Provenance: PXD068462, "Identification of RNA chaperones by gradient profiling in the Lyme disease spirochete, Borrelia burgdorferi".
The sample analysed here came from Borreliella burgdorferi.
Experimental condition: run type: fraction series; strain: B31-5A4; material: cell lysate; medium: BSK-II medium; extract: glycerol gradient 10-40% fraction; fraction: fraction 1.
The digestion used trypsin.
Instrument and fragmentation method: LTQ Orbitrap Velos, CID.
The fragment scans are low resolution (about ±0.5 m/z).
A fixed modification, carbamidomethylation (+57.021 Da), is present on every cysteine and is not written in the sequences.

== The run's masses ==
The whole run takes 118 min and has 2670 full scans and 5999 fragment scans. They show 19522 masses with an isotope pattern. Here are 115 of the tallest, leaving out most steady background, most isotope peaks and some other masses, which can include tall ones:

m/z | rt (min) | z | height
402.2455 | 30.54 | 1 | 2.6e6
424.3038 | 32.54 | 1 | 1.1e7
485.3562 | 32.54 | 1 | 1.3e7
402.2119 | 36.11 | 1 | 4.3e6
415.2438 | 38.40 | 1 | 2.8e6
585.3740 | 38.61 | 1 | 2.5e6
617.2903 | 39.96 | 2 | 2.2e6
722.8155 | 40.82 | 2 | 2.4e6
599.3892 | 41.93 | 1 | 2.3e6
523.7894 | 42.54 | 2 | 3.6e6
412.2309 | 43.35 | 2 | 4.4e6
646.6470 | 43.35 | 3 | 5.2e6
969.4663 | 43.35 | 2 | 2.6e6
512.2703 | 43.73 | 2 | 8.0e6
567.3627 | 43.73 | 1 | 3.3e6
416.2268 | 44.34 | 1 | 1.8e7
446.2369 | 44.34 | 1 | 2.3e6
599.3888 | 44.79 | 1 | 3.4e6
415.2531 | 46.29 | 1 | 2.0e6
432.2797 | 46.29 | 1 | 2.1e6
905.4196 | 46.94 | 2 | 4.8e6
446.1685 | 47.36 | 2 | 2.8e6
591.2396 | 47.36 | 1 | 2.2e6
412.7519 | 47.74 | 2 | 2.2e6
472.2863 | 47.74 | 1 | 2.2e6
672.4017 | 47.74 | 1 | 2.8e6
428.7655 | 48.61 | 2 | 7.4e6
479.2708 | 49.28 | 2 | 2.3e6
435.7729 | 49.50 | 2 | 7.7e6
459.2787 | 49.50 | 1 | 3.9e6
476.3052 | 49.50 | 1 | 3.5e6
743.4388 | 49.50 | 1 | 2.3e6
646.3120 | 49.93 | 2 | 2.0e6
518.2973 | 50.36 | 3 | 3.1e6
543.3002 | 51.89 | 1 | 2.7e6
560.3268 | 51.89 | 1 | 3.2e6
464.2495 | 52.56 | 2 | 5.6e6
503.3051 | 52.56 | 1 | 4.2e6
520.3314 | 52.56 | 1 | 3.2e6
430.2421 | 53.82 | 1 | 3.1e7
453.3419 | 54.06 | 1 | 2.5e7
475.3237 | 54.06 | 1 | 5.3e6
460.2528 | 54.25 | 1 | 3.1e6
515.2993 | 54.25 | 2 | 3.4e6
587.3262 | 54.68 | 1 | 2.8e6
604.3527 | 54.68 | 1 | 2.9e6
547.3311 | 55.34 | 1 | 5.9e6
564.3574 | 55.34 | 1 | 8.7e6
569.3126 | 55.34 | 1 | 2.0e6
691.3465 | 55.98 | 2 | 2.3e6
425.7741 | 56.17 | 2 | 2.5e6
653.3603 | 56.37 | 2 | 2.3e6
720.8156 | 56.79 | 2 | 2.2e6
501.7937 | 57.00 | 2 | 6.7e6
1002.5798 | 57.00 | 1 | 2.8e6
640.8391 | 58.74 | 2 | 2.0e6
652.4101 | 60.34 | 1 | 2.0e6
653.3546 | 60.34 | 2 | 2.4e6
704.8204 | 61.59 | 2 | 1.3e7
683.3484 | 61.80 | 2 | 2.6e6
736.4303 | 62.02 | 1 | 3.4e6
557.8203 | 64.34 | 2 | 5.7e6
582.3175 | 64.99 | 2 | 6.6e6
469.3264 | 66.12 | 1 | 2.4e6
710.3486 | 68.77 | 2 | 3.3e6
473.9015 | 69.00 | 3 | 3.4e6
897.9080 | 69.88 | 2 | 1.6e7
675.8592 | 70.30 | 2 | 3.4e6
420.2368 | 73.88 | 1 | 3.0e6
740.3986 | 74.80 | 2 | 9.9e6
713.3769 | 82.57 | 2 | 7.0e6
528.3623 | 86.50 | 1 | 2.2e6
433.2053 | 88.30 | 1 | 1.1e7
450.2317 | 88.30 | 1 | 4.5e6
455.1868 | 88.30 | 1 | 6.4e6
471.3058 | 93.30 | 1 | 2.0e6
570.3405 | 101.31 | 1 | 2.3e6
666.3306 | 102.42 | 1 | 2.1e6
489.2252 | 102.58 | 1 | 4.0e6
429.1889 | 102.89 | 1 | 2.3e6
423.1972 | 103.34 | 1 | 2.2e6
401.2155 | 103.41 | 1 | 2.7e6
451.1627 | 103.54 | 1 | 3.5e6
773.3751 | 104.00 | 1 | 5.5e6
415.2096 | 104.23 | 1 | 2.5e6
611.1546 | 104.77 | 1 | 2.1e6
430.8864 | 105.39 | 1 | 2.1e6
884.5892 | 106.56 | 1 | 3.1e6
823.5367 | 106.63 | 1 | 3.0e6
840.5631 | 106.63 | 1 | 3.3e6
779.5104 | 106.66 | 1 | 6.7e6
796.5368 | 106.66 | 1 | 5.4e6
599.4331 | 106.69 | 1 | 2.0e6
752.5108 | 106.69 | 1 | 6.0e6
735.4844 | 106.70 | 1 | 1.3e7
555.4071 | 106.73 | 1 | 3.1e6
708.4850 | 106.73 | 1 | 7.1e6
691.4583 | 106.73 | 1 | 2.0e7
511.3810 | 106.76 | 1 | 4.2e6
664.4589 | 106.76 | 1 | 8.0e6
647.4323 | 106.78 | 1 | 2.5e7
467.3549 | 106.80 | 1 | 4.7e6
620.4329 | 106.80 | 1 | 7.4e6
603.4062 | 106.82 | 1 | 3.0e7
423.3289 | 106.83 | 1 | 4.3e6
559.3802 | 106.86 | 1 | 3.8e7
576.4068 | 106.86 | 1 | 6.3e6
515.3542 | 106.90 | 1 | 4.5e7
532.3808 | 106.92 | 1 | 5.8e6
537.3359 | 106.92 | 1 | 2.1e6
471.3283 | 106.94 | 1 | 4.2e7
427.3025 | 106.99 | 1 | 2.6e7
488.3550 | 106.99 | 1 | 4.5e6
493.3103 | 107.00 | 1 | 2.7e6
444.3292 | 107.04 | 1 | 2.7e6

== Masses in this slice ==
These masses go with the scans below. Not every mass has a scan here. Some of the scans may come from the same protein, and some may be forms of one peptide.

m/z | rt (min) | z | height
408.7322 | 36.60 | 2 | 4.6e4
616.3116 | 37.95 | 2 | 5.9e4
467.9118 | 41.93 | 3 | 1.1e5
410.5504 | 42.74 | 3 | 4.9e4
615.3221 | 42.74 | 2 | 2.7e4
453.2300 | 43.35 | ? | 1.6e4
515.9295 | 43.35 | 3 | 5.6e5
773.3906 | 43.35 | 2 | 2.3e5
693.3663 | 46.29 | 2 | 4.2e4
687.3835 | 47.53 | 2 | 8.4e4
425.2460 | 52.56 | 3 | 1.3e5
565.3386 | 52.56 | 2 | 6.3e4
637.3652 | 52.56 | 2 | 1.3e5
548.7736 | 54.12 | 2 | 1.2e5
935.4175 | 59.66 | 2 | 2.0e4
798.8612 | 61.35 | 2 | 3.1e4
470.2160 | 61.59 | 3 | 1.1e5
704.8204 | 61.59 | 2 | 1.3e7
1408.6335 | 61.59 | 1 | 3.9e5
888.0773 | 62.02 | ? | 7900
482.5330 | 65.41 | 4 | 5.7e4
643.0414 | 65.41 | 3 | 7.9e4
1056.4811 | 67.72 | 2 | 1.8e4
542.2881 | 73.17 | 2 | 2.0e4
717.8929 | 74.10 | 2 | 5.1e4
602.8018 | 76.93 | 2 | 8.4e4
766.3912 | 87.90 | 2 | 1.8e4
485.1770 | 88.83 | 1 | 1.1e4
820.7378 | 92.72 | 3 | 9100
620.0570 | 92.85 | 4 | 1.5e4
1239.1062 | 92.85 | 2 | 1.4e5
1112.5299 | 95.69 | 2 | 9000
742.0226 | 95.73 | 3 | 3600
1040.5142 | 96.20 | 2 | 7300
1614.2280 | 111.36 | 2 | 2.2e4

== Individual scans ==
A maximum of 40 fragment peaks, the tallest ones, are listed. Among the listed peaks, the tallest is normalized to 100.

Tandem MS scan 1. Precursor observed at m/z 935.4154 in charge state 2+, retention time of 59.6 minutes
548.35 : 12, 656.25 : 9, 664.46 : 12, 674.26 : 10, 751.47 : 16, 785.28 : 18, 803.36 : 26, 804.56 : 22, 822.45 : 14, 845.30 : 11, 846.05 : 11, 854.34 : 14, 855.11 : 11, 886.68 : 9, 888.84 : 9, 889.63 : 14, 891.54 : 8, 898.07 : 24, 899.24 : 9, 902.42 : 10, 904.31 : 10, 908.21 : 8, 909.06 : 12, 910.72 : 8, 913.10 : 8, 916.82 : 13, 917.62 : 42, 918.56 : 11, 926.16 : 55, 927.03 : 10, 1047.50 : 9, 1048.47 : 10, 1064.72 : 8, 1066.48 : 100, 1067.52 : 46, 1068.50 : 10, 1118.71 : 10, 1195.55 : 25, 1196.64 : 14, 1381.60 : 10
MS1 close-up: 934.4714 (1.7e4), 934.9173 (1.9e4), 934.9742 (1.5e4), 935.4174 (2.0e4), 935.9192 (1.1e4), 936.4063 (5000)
Identified fragments:
precursor-H2O(2+): 926.16
y11: 1067.52
b7: 803.36
b17(2+): 898.07
b7-H2O: 785.28
y11 13C: 1068.50
b6: 674.26
b10: 1118.71
b9: 1047.50
b6-H2O: 656.25
Interpretation: AADETWEPFASGKTSESG (prob. 0.90)
Protein: Transthyretin (TTR, O46375, Bos taurus), a common contaminant

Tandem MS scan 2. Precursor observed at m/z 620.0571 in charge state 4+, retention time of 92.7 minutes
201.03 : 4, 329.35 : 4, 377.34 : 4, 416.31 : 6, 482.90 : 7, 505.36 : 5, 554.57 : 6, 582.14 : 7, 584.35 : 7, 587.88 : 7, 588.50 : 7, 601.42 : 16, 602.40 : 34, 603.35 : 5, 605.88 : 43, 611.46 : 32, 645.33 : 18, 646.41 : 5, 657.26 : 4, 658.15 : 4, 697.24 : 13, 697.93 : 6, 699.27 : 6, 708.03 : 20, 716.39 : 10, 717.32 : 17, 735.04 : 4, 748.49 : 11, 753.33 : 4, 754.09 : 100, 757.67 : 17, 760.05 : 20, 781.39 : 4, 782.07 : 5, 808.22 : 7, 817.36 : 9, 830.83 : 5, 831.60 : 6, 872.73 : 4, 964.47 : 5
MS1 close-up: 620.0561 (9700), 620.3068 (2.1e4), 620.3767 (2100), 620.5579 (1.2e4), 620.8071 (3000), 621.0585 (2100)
Identified fragments:
y21(3+): 760.05
b13(2+): 708.03
y6: 645.33
b14(2+): 757.67
y19-H2O(3+): 697.24
b14-H2O(2+): 748.49
y7: 716.39
y8: 817.36
y11(2+): 582.14
y9(2+): 482.90
y4: 416.31
y9: 964.47
y3: 329.35
b2: 201.03
Interpretation: SLGISPFHEFAEVVFTANDSGPR (prob. 0.90)
Protein: Transthyretin (TTR, O46375, Bos taurus), a common contaminant

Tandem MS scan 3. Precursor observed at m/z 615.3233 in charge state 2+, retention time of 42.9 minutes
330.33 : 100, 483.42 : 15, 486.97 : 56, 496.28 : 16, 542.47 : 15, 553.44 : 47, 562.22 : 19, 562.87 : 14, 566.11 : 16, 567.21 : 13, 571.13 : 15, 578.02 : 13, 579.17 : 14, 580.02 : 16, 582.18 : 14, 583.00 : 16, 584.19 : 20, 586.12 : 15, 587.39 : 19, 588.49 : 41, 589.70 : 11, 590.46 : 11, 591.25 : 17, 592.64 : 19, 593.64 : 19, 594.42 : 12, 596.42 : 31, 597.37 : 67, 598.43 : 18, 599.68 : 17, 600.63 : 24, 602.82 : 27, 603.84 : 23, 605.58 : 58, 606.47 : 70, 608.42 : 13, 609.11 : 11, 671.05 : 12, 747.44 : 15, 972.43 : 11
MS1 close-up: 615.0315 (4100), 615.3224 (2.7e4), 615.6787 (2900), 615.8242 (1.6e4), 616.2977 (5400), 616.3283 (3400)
Identified fragments:
precursor-H2O(2+): 606.47
y8(2+): 486.97
y5: 587.39
y10(2+): 580.02
b5: 483.42
b10(2+) or y9-H2O(2+): 542.47
y6: 747.44
y8: 972.43
Interpretation: AGEPKCPLMVK (prob. 0.98)
Protein: Transthyretin (TTR, O46375, Bos taurus), a common contaminant

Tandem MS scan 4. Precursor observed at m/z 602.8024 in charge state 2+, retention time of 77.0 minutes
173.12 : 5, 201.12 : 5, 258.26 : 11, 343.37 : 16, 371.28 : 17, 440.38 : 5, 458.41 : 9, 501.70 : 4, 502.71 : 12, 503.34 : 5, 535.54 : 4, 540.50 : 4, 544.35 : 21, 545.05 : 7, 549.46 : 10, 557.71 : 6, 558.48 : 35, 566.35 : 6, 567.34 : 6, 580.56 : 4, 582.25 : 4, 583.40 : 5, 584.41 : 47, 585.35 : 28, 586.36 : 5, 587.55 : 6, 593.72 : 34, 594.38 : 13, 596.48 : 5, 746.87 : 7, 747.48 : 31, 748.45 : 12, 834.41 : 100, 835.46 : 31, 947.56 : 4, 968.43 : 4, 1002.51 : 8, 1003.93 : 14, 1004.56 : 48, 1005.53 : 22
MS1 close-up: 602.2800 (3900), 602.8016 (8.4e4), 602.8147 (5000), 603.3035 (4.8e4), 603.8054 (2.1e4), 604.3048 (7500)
Identified fragments:
y7: 834.41
y9: 1004.56
b10(2+): 558.48
precursor-H2O(2+): 593.72
y6: 747.48
y7 13C: 835.46
y9 13C: 1005.53
b4: 371.28
a4: 343.37
y9(2+): 502.71
y6 13C: 748.45
b3: 258.26
b10-H2O(2+): 549.46
b5: 458.41
b2: 201.12
y4: 503.34
a2: 173.12
b5-H2O: 440.38
y8: 947.56
b9: 968.43
Interpretation: SLGISPFHEFA (prob. 0.99)
Protein: Transthyretin (TTR, O46375, Bos taurus), a common contaminant

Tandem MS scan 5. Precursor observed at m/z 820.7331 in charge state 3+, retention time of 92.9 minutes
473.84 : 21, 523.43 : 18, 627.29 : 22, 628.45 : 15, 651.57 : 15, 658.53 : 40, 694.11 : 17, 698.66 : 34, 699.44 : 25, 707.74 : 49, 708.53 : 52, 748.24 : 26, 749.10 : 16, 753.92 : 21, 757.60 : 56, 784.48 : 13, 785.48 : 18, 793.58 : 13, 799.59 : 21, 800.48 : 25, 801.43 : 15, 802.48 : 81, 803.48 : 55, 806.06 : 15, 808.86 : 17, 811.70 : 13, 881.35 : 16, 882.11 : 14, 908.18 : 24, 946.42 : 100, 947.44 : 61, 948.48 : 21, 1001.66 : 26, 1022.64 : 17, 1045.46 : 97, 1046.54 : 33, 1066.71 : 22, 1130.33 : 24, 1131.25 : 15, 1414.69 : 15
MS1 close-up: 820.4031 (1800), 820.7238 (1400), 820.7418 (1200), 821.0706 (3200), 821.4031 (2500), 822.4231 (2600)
Relative to scan 2, this peptide measures about 17.02 Da lighter. Recurring here: that scan's b13(2+) and b14(2+). Moved by the same mass: scan 2's y8 to 800.48.
Identified fragments:
y19(2+): 1045.46
b14(2+): 757.60
b13(2+): 707.74
b12(2+): 658.53
y8: 800.48
b17-H2O(2+): 908.18
b20(2+): 1066.71
b16(2+): 881.35
y8 13C: 801.43
b13: 1414.69
y15(2+): 811.70
Interpretation: SLGISPFHEFAEVVFTAN(-17.03)DSGPR (prob. 0.70)
Protein: Transthyretin (TTR, O46375, Bos taurus), a common contaminant, if the peptide is right

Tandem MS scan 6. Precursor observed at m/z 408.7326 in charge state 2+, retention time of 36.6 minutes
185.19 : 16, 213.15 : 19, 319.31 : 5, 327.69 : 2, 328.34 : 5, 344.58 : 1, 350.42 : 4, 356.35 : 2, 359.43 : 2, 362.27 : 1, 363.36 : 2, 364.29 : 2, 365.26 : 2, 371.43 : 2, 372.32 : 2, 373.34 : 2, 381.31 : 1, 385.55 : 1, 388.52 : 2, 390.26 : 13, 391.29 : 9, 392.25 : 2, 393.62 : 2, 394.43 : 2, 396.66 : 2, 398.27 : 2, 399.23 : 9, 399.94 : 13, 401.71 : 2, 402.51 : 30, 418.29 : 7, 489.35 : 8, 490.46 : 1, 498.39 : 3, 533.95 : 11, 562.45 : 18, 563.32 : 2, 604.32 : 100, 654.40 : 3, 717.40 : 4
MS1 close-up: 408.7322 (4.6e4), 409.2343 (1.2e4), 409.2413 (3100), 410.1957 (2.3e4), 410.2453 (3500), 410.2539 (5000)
Identified fragments:
y6: 604.32
b2: 213.15
a2: 185.19
precursor-H2O(2+): 399.94
b4: 399.23
y5: 489.35
y4: 418.29
b3: 328.34
y3: 319.31
y7: 717.40
b6: 654.40
b5: 498.39
y7(2+): 359.43
y5 13C: 490.46
Interpretation: VLDAVRGS (prob. 0.99)
Protein: Transthyretin (TTR, O46375, Bos taurus), a common contaminant

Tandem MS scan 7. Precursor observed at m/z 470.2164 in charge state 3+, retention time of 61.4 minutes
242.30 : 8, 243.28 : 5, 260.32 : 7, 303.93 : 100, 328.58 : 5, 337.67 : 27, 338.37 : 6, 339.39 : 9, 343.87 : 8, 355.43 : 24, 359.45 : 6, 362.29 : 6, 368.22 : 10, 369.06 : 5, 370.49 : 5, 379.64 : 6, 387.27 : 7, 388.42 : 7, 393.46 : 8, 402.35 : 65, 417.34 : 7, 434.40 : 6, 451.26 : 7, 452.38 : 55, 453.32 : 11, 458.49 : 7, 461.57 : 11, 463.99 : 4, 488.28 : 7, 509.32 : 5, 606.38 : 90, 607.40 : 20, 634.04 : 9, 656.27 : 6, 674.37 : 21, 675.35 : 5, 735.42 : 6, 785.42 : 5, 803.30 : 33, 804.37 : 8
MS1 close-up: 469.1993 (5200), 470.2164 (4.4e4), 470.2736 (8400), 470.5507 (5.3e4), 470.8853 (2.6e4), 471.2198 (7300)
Compared with scan 1, this peptide measures about 461.19 Da lighter. The peaks in common include scan 1's b6 and b7. Moved by the same mass: scan 1's y11 to 606.38 (y6 here).
Identified fragments:
y6(2+): 303.93
y6: 606.38
b7(2+): 402.35
y8-H2O(2+): 452.38
b7: 803.30
b6(2+): 337.67
b6: 674.37
y6 13C: 607.40
y8(2+): 461.57
y7(2+): 368.22
y11(2+): 634.04
b7 13C: 804.37
b7-H2O(2+): 393.46
b4: 387.27
b5: 488.28
y7: 735.42
y4: 362.29
y5: 509.32
b7-H2O: 785.42
b6 13C: 675.35
Interpretation: AADETWEPFASGK (prob. 0.99)
Protein: Transthyretin (TTR, O46375, Bos taurus), a common contaminant

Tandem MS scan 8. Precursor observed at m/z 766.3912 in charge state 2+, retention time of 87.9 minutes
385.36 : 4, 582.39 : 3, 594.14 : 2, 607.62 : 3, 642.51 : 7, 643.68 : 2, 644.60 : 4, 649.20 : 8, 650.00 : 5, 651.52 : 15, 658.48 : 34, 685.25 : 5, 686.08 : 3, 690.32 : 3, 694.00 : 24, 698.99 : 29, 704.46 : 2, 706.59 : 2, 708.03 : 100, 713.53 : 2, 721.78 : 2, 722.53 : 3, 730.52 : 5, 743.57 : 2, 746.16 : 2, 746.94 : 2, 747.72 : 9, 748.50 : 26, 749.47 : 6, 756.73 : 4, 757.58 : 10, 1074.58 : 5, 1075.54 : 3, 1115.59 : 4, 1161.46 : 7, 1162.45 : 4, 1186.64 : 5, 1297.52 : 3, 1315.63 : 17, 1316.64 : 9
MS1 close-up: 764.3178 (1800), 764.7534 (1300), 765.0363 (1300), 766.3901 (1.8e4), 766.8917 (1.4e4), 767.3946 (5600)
Identified fragments:
b13(2+): 708.03
b12(2+): 658.48
b13-H2O(2+): 698.99
b12: 1315.63
precursor-H2O(2+): 757.58
b12 13C: 1316.64
y10: 1161.46
b11: 1186.64
y9: 1074.58
b10: 1115.59
y10 13C: 1162.45
y9 13C: 1075.54
Interpretation: SLGISPFHEFAEVV (prob. 0.99)
Protein: Transthyretin (TTR, O46375, Bos taurus), a common contaminant

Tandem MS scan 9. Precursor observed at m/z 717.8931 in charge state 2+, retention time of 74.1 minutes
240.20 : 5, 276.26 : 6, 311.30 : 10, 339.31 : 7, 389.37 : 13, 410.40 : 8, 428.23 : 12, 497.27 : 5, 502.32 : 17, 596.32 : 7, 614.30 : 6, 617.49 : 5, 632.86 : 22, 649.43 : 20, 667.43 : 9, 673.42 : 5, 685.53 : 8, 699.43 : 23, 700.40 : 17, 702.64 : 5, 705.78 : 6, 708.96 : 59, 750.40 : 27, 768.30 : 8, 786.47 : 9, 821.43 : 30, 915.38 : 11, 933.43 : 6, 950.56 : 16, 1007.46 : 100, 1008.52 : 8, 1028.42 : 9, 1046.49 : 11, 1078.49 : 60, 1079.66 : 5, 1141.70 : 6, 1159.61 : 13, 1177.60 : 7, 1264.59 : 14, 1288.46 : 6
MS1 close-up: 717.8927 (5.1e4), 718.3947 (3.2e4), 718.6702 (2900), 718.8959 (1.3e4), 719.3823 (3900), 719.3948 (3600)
Identified fragments:
y9: 1007.46
y10: 1078.49
precursor-H2O(2+): 708.96
y7: 821.43
y6: 750.40
y12(2+): 632.86
y5: 649.43
y4: 502.32
y8: 950.56
y12: 1264.59
b12: 1159.61
y3: 389.37
b5: 428.23
b11: 1046.49
b10-H2O: 915.38
b8-H2O: 667.43
b9: 786.47
b11-H2O: 1028.42
b5-H2O: 410.40
y9 13C: 1008.52
b9-H2O: 768.30
b8: 685.53
b7-H2O: 596.32
y11: 1177.60
b4-H2O: 339.31
b12-H2O: 1141.70
b7: 614.30
y2: 276.26
b13: 1288.46
y10 13C: 1079.66
b3-H2O: 240.20
y13-H2O(2+): 673.42
Interpretation: AVSVAGEATFLIEK (prob. 0.99)
Protein: Outer membrane porin protein Oms28 (oms28, P70854)

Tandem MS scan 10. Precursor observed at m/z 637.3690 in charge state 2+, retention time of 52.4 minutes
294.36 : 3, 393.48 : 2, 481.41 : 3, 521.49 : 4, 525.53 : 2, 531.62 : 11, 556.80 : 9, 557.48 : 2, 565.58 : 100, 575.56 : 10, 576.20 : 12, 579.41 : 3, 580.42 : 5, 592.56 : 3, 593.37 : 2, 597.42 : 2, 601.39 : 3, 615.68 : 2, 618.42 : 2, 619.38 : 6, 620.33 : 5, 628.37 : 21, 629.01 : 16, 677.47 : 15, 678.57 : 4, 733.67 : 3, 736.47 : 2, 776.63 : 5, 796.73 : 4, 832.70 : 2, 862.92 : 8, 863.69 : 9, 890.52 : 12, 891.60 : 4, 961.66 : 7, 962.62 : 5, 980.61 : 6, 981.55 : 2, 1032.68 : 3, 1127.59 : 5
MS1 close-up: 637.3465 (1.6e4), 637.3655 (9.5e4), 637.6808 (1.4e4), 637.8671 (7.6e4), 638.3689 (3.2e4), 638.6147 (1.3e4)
Identified fragments:
y11(2+): 565.58
precursor-H2O(2+): 628.37
y6: 677.47
y8: 890.52
b10-H2O: 863.69
y9: 961.66
b11: 980.61
b7-NH3: 580.42
y7: 776.63
b12: 1127.59
y6 13C: 678.57
y8 13C: 891.60
y4: 521.49
y2: 294.36
b7-H2O: 579.41
y10: 1032.68
b11 13C: 981.55
b9-NH3: 736.47
y3: 393.48
b7: 597.42
Interpretation: GSPAANVGVKVFK (prob. 0.99)
Protein: Transthyretin (TTR, O46375, Bos taurus), a common contaminant

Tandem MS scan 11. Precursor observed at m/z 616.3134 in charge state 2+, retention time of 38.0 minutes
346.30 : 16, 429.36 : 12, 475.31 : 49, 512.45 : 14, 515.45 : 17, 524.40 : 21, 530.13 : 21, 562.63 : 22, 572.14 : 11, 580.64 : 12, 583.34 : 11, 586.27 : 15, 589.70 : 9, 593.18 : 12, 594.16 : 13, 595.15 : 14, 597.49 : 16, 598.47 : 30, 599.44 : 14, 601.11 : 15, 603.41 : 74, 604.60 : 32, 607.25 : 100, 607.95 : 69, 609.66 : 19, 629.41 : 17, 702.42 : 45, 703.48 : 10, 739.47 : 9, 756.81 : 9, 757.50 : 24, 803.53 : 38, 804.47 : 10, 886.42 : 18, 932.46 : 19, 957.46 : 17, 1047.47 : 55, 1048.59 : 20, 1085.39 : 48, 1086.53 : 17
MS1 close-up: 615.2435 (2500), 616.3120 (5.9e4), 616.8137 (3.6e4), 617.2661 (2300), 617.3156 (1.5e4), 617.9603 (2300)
Identified fragments:
precursor-H2O(2+): 607.25
y5: 603.41
y9: 1047.47
y4: 475.31
b10: 1085.39
y6: 702.42
y7: 803.53
y5 13C: 604.60
b7: 757.50
y9(2+): 524.40
b5: 530.13
y9 13C: 1048.59
y8: 932.46
b8: 886.42
b6: 629.41
b10 13C: 1086.53
b9: 957.46
y3: 346.30
y5-NH3: 586.27
b4: 429.36
y7 13C: 804.47
y6 13C: 703.48
b7-H2O: 739.47
Interpretation: ALDETVQEAQK (prob. 0.99)
Protein: Outer membrane porin protein Oms28 (oms28, P70854)

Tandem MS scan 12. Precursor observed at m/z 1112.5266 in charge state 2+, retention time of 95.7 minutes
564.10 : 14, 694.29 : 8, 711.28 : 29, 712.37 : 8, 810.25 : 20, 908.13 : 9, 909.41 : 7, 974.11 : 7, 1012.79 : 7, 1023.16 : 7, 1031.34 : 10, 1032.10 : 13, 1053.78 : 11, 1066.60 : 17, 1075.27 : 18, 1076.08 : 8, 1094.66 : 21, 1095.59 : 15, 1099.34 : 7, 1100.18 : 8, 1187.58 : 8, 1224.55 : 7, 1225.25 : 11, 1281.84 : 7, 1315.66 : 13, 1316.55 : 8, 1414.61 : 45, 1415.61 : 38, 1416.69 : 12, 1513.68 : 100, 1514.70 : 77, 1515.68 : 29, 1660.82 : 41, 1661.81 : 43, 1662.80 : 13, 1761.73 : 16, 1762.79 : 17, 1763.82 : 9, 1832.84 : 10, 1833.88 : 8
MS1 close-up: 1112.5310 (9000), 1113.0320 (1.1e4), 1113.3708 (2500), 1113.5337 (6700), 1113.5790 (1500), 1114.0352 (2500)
Identified fragments:
b14: 1513.68
b14 13C: 1514.70
b13: 1414.61
b15 13C: 1661.81
b15: 1660.82
b13 13C: 1415.61
y7: 711.28
y8: 810.25
b16 13C: 1762.79
b16: 1761.73
y6: 564.10
b12: 1315.66
b17: 1832.84
b19(2+): 1031.34
b17 13C: 1833.88
b12 13C: 1316.55
y7 13C: 712.37
y7-NH3: 694.29
b18(2+): 974.11
y9: 909.41
Interpretation: SLGISPFHEFAEVVFTANDSG (prob. 0.99)
Protein: Transthyretin (TTR, O46375, Bos taurus), a common contaminant

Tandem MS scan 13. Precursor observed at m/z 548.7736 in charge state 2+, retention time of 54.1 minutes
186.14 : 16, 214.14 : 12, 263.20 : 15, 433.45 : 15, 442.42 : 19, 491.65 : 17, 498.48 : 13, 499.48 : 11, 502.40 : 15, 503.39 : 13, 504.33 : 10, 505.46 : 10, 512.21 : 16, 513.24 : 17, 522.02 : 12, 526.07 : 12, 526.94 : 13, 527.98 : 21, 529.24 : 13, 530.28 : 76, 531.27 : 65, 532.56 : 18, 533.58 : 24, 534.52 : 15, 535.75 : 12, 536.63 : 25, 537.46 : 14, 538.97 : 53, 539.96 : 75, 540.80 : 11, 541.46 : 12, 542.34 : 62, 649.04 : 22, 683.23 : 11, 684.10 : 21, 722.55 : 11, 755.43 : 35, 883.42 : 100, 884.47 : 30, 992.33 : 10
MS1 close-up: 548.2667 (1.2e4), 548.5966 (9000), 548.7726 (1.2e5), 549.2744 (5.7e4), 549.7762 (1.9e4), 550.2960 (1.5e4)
Identified fragments:
y7: 883.42
precursor-H2O(2+): 539.96
y6: 755.43
y7 13C: 884.47
y7(2+): 442.42
a2: 186.14
y4: 498.48
b2: 214.14
Interpretation: NVQEQFGFK (prob. 0.95)
Protein: Lipoprotein, putative (BB_0628, O51573)

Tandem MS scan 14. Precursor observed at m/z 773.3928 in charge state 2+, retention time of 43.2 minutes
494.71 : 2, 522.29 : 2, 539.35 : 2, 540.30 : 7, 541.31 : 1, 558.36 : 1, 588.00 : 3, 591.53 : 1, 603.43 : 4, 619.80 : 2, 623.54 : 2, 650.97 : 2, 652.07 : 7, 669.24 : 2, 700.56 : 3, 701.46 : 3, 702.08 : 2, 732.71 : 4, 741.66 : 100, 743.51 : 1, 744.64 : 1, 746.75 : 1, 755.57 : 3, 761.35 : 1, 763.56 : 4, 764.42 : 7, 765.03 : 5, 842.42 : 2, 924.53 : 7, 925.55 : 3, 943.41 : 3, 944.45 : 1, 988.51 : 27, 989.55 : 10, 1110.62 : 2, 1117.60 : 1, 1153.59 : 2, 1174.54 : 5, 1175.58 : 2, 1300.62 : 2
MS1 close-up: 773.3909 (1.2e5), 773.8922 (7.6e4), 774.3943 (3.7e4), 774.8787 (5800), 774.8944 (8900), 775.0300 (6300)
Identified fragments:
y8: 988.51
y8 13C: 989.55
y12(2+): 652.07
precursor-H2O(2+): 764.42
b7-H2O: 540.30
y10: 1174.54
y6: 763.56
y5: 603.43
y13(2+): 701.46
y10(2+): 588.00
b10: 943.41
b13(2+): 650.97
y10 13C: 1175.58
b13: 1300.62
b12: 1153.59
b7-H2O 13C: 541.31
b10 13C: 944.45
Interpretation: GSVGAGEPKCPLM(+15.99)VK (prob. 0.99)
Protein: Transthyretin (TTR, O46375, Bos taurus), a common contaminant

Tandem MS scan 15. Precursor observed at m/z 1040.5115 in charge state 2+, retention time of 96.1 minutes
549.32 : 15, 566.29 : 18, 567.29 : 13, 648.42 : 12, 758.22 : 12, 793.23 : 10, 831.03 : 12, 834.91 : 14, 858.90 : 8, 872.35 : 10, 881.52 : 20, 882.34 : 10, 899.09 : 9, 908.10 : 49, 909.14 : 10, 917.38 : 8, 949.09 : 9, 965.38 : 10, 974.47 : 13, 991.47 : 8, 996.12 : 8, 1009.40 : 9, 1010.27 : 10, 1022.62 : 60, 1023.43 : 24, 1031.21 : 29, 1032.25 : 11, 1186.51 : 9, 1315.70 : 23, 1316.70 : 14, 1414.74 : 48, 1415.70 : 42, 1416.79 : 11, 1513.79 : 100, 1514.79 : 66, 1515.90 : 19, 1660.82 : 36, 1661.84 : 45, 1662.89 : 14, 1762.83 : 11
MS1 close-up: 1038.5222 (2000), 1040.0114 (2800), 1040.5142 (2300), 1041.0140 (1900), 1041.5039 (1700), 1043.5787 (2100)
Compared with scan 12, this peptide measures about 144.03 Da lighter. Recurring here: scan 12's b12, b13, b14 and b15. Moved by the same mass: scan 12's y7 to 567.29 (y5 here).
Identified fragments:
b14: 1513.79
b14 13C: 1514.79
b17-H2O(2+): 908.10
b13: 1414.74
b15 13C: 1661.84
b13 13C: 1415.70
b15: 1660.82
b12: 1315.70
b16(2+): 881.52
y5-H2O or b10-H2O(2+): 549.32
b12 13C: 1316.70
y5: 567.29
y6-H2O: 648.42
b15(2+): 831.03
y9: 965.38
b11: 1186.51
Interpretation: SLGISPFHEFAEVVFTAND (prob. 0.99)
Protein: Transthyretin (TTR, O46375, Bos taurus), a common contaminant

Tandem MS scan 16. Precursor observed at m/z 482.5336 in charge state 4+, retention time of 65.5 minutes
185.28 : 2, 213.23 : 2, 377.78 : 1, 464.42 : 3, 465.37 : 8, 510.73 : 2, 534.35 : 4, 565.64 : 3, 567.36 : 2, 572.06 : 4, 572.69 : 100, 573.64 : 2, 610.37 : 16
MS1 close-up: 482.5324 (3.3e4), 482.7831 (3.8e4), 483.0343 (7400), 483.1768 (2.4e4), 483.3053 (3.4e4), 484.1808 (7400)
Identified fragments:
y17(3+): 572.69
y18(3+): 610.37
y16(3+): 534.35
y11(2+): 565.64
b12-H2O(2+): 567.36
a2: 185.28
b2: 213.23
Interpretation: VLDAVRGSPAANVGVKVFK (prob. 0.90)
Protein: Transthyretin (TTR, O46375, Bos taurus), a common contaminant

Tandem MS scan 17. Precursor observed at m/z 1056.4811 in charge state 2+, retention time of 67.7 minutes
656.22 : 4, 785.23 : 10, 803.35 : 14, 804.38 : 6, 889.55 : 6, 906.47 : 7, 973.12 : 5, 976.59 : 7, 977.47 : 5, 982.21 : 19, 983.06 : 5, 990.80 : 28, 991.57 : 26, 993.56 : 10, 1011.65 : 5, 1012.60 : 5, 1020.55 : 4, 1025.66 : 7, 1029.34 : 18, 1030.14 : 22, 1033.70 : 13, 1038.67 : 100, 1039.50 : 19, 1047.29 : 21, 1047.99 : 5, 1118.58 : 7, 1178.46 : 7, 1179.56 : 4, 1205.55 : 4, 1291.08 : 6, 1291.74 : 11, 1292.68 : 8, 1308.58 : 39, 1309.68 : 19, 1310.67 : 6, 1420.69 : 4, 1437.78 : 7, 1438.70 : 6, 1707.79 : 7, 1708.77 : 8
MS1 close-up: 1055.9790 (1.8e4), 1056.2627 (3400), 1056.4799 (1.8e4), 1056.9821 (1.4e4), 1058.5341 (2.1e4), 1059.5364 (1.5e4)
Compared with scan 1, the neutral mass is about 242.13 Da heavier. Shared peaks include scan 1's b7 and b10. Shifted by that mass: that scan's y11 to 1309.68 (y13 here).
Identified fragments:
y13: 1309.68
b9-H2O: 1029.34
b7: 803.35
y13-H2O: 1291.74
b7-H2O: 785.23
b10: 1118.58
b7 13C: 804.38
y13 13C: 1310.67
y9-H2O: 889.55
y14-H2O: 1420.69
b6-H2O: 656.22
b11: 1205.55
Interpretation: AADETWEPFASGKTSESGEL (prob. 0.90)
Protein: Transthyretin (TTR, O46375, Bos taurus), a common contaminant

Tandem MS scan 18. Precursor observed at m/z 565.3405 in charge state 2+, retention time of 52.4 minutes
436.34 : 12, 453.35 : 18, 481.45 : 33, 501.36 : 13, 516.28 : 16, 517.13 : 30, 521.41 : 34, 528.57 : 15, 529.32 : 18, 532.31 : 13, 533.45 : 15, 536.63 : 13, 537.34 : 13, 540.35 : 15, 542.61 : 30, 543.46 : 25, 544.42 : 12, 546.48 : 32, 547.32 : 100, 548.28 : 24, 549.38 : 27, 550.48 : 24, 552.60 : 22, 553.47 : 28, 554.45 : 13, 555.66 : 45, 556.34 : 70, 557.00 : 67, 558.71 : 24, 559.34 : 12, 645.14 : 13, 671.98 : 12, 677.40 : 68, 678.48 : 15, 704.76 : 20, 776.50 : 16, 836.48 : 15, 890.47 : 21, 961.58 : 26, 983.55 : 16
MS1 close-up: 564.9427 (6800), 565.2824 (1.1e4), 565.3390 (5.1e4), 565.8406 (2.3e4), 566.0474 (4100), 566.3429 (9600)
Relative to scan 10, the neutral mass is about 144.06 Da lighter. The two peak together, so the shorter may have broken off the longer in the ion source. The peaks in common include scan 10's y4, y6, y7, y8 and y9. Shifted by that mass: that scan's b7 to 453.35 (b5 here), b11 to 836.48 (b9 here), b12 to 983.55 (b10 here).
Identified fragments:
precursor-H2O(2+): 556.34
y6: 677.40
y4: 521.41
y9(2+): 481.45
y9: 961.58
y8: 890.47
b5: 453.35
b10: 983.55
y7: 776.50
b9: 836.48
y6 13C: 678.48
Interpretation: PAANVGVKVFK (prob. 0.99)
Protein: Transthyretin (TTR, O46375, Bos taurus), a common contaminant

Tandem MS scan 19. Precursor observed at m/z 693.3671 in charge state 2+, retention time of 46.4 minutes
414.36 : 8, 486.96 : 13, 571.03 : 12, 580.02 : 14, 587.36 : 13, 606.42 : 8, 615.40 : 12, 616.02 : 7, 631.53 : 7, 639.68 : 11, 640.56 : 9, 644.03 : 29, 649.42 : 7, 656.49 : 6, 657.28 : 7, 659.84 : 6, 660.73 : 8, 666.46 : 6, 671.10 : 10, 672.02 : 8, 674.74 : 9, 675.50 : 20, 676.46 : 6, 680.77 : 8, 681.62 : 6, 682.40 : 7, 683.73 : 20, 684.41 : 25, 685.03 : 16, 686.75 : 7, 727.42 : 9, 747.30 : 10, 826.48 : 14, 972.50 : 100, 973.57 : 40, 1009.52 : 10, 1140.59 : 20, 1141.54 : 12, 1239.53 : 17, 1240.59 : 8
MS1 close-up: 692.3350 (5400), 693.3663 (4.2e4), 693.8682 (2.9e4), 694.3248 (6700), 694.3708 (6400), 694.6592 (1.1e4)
Relative to scan 3, the neutral mass is about 156.09 Da heavier. The peaks in common include that scan's y5, y6, y8, y8(2+) and y10(2+).
Identified fragments:
y8: 972.50
y8 13C: 973.57
y12(2+): 644.03
precursor-H2O(2+): 684.41
b11: 1140.59
b12: 1239.53
y10(2+): 580.02
y5: 587.36
y8(2+): 486.96
y11(2+): 615.40
b11(2+) or y10-H2O(2+): 571.03
b10: 1009.52
y6: 747.30
y11-H2O(2+): 606.42
b5: 414.36
b12 13C: 1240.59
Interpretation: VGAGEPKCPLMVK (prob. 0.99)
Protein: Transthyretin (TTR, O46375, Bos taurus), a common contaminant

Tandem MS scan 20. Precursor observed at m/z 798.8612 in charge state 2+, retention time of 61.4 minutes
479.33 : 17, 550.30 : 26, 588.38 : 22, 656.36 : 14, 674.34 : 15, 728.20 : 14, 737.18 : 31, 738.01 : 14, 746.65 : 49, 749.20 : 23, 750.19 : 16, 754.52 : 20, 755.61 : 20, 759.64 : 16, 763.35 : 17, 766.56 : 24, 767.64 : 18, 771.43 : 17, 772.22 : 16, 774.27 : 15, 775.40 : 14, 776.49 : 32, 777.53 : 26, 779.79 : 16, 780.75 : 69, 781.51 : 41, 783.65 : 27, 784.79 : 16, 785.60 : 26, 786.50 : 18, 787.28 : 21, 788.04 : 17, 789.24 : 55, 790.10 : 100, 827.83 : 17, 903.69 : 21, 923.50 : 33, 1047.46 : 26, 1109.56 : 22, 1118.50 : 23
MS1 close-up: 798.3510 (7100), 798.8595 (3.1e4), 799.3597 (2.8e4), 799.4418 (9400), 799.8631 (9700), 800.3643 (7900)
Compared with scan 7, this peptide measures about 188.08 Da heavier. Shared peaks include that scan's b6. Moved by the same mass: that scan's y4 to 550.30 (y6 here), y7 to 923.50 (y9 here).
Identified fragments:
precursor-H2O(2+): 790.10
b14(2+): 746.65
y9: 923.50
y6: 550.30
b9: 1047.46
b10: 1118.50
y10: 1109.56
y5: 479.33
y14(2+): 763.35
b6: 674.34
b6-H2O: 656.36
Interpretation: AADETWEPFASGKTS (prob. 0.99)
Protein: Transthyretin (TTR, O46375, Bos taurus), a common contaminant

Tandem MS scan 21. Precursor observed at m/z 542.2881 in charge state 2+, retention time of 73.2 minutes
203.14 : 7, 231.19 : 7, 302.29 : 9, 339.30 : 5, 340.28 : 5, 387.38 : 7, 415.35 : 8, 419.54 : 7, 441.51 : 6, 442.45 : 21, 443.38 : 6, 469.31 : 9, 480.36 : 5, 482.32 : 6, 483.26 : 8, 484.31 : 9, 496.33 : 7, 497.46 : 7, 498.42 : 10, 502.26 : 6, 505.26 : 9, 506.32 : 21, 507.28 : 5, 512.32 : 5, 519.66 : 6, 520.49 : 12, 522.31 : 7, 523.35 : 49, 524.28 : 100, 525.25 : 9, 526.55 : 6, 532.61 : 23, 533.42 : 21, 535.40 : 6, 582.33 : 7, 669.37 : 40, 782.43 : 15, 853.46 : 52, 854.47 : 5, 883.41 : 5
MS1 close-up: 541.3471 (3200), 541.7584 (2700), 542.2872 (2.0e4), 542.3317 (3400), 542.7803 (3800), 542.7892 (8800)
Identified fragments:
y7: 853.46
y5: 669.37
y6: 782.43
y3: 469.31
b3: 302.29
b5-H2O: 484.31
b4: 415.35
y4: 582.33
b2: 231.19
a4: 387.38
a2: 203.14
b5: 502.26
y7 13C: 854.47
Interpretation: VMAISLYMR (prob. 0.99)
Protein: Outer membrane porin protein Oms28 (oms28, P70854)

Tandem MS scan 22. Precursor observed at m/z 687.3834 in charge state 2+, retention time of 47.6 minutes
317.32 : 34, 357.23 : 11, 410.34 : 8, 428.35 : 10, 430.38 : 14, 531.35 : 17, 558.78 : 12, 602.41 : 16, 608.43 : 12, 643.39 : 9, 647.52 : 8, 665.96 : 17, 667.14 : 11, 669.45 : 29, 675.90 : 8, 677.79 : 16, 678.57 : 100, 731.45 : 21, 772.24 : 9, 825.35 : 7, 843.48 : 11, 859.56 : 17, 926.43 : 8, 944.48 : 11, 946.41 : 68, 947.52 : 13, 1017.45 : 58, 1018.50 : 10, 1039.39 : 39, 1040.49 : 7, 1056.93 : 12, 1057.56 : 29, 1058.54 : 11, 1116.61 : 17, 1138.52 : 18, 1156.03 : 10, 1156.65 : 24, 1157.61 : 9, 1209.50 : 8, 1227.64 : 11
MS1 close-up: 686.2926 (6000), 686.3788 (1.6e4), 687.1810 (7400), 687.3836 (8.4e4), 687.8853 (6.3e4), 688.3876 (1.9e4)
Identified fragments:
precursor-H2O(2+): 678.57
y9: 946.41
y10: 1017.45
y3: 317.32
b11: 1057.56
b12: 1156.65
y7: 731.45
b12-H2O: 1138.52
y11: 1116.61
y8: 859.56
y5: 531.35
y6: 602.41
y4 or y8(2+): 430.38
y9 13C: 947.52
y12(2+): 608.43
y11(2+): 558.78
b13: 1227.64
b10: 944.48
b4: 357.23
b11 13C: 1058.54
b9: 843.48
b5: 428.35
y10 13C: 1018.50
b7: 643.39
b12 13C: 1157.61
b10-H2O: 926.43
b5-H2O: 410.34
b13-H2O: 1209.50
b9-H2O: 825.35
Interpretation: GTVVASQEATIVAK (prob. 0.99)
Protein: Outer membrane porin protein Oms28 (oms28, P70854)

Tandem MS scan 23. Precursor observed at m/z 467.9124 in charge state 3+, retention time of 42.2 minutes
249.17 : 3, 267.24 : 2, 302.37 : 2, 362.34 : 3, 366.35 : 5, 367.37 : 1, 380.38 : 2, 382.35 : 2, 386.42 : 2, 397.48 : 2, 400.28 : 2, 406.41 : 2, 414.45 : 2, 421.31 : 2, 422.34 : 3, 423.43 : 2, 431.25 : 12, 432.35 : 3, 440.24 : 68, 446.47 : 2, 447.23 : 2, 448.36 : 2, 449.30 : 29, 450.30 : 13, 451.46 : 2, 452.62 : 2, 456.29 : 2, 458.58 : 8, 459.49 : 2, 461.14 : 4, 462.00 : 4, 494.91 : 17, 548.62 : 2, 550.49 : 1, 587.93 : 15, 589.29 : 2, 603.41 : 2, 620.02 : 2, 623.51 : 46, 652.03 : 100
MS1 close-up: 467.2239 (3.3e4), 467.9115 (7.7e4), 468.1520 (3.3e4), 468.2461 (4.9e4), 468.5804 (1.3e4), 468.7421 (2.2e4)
Compared with scan 19, the neutral mass is about 16.00 Da heavier. Shifted by that mass, divided by the ion's charge: scan 19's y5 to 603.41, y8(2+) to 494.91, y10(2+) to 587.93, y11(2+) to 623.51, y12(2+) to 652.03.
Identified fragments:
y12(2+): 652.03
y11(2+): 623.51
y8(2+): 494.91
y10(2+): 587.93
y7(2+): 446.47
y5: 603.41
b4-H2O: 267.24
Interpretation: VGAGEPKCPLM(+15.99)VK (prob. 0.99)
Protein: Transthyretin (TTR, O46375, Bos taurus), a common contaminant

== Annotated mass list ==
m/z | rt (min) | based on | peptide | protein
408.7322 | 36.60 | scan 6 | VLDAVRGS | TTR of Bos taurus, a contaminant
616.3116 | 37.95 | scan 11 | ALDETVQEAQK | oms28
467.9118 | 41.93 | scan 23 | VGAGEPKCPLM(+15.99)VK | TTR of Bos taurus, a contaminant
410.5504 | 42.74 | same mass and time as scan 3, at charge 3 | AGEPKCPLMVK | TTR of Bos taurus, a contaminant
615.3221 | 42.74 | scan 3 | AGEPKCPLMVK | TTR of Bos taurus, a contaminant
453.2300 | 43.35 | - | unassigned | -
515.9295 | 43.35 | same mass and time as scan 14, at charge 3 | GSVGAGEPKCPLM(+15.99)VK | TTR of Bos taurus, a contaminant
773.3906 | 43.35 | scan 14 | GSVGAGEPKCPLM(+15.99)VK | TTR of Bos taurus, a contaminant
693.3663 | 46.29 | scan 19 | VGAGEPKCPLMVK | TTR of Bos taurus, a contaminant
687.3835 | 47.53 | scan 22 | GTVVASQEATIVAK | oms28
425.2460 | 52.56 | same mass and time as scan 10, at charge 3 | GSPAANVGVKVFK | TTR of Bos taurus, a contaminant
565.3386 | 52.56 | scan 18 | PAANVGVKVFK | TTR of Bos taurus, a contaminant
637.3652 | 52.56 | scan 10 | GSPAANVGVKVFK | TTR of Bos taurus, a contaminant
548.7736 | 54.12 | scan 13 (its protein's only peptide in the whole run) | NVQEQFGFK | Lipoprotein, putative (O51573) (rests on one peptide)
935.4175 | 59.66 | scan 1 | AADETWEPFASGKTSESG | TTR of Bos taurus, a contaminant
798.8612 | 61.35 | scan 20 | AADETWEPFASGKTS | TTR of Bos taurus, a contaminant
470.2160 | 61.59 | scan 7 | AADETWEPFASGK | TTR of Bos taurus, a contaminant
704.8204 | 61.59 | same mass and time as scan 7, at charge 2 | AADETWEPFASGK | TTR of Bos taurus, a contaminant
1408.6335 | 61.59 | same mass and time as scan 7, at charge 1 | AADETWEPFASGK | TTR of Bos taurus, a contaminant
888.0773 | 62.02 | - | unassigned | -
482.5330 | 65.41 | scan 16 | VLDAVRGSPAANVGVKVFK | TTR of Bos taurus, a contaminant
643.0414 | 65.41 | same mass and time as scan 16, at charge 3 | VLDAVRGSPAANVGVKVFK | TTR of Bos taurus, a contaminant
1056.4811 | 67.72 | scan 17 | AADETWEPFASGKTSESGEL | TTR of Bos taurus, a contaminant
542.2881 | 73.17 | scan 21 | VMAISLYMR | oms28
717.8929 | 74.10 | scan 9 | AVSVAGEATFLIEK | oms28
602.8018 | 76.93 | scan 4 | SLGISPFHEFA | TTR of Bos taurus, a contaminant
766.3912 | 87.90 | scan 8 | SLGISPFHEFAEVV | TTR of Bos taurus, a contaminant
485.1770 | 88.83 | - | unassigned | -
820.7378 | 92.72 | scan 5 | SLGISPFHEFAEVVFTAN(-17.03)DSGPR (uncertain) | TTR of Bos taurus, a contaminant, if the peptide is right
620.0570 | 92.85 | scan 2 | SLGISPFHEFAEVVFTANDSGPR | TTR of Bos taurus, a contaminant
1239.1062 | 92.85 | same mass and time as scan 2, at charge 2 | SLGISPFHEFAEVVFTANDSGPR | TTR of Bos taurus, a contaminant
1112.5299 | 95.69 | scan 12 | SLGISPFHEFAEVVFTANDSG | TTR of Bos taurus, a contaminant
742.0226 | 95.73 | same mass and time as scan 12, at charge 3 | SLGISPFHEFAEVVFTANDSG | TTR of Bos taurus, a contaminant
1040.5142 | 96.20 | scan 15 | SLGISPFHEFAEVVFTAND | TTR of Bos taurus, a contaminant
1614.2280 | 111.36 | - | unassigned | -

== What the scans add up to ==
- Scans 1, 2, 3, 4, 6, 7, 8, 10, 12, 14, 15, 16, 17, 18, 19, 20 and 23: 16 peptides of Transthyretin (TTR, O46375, Bos taurus), a common contaminant. These scans cover residues 21-54, 56-75 and 101-123 of its 147 residues. Scan 5 may belong here too.
- Scans 9, 11, 21 and 22: 4 peptides of Outer membrane porin protein Oms28 (oms28, P70854). These scans cover residues 109-122, 148-161, 197-207 and 249-257 of its 257 residues.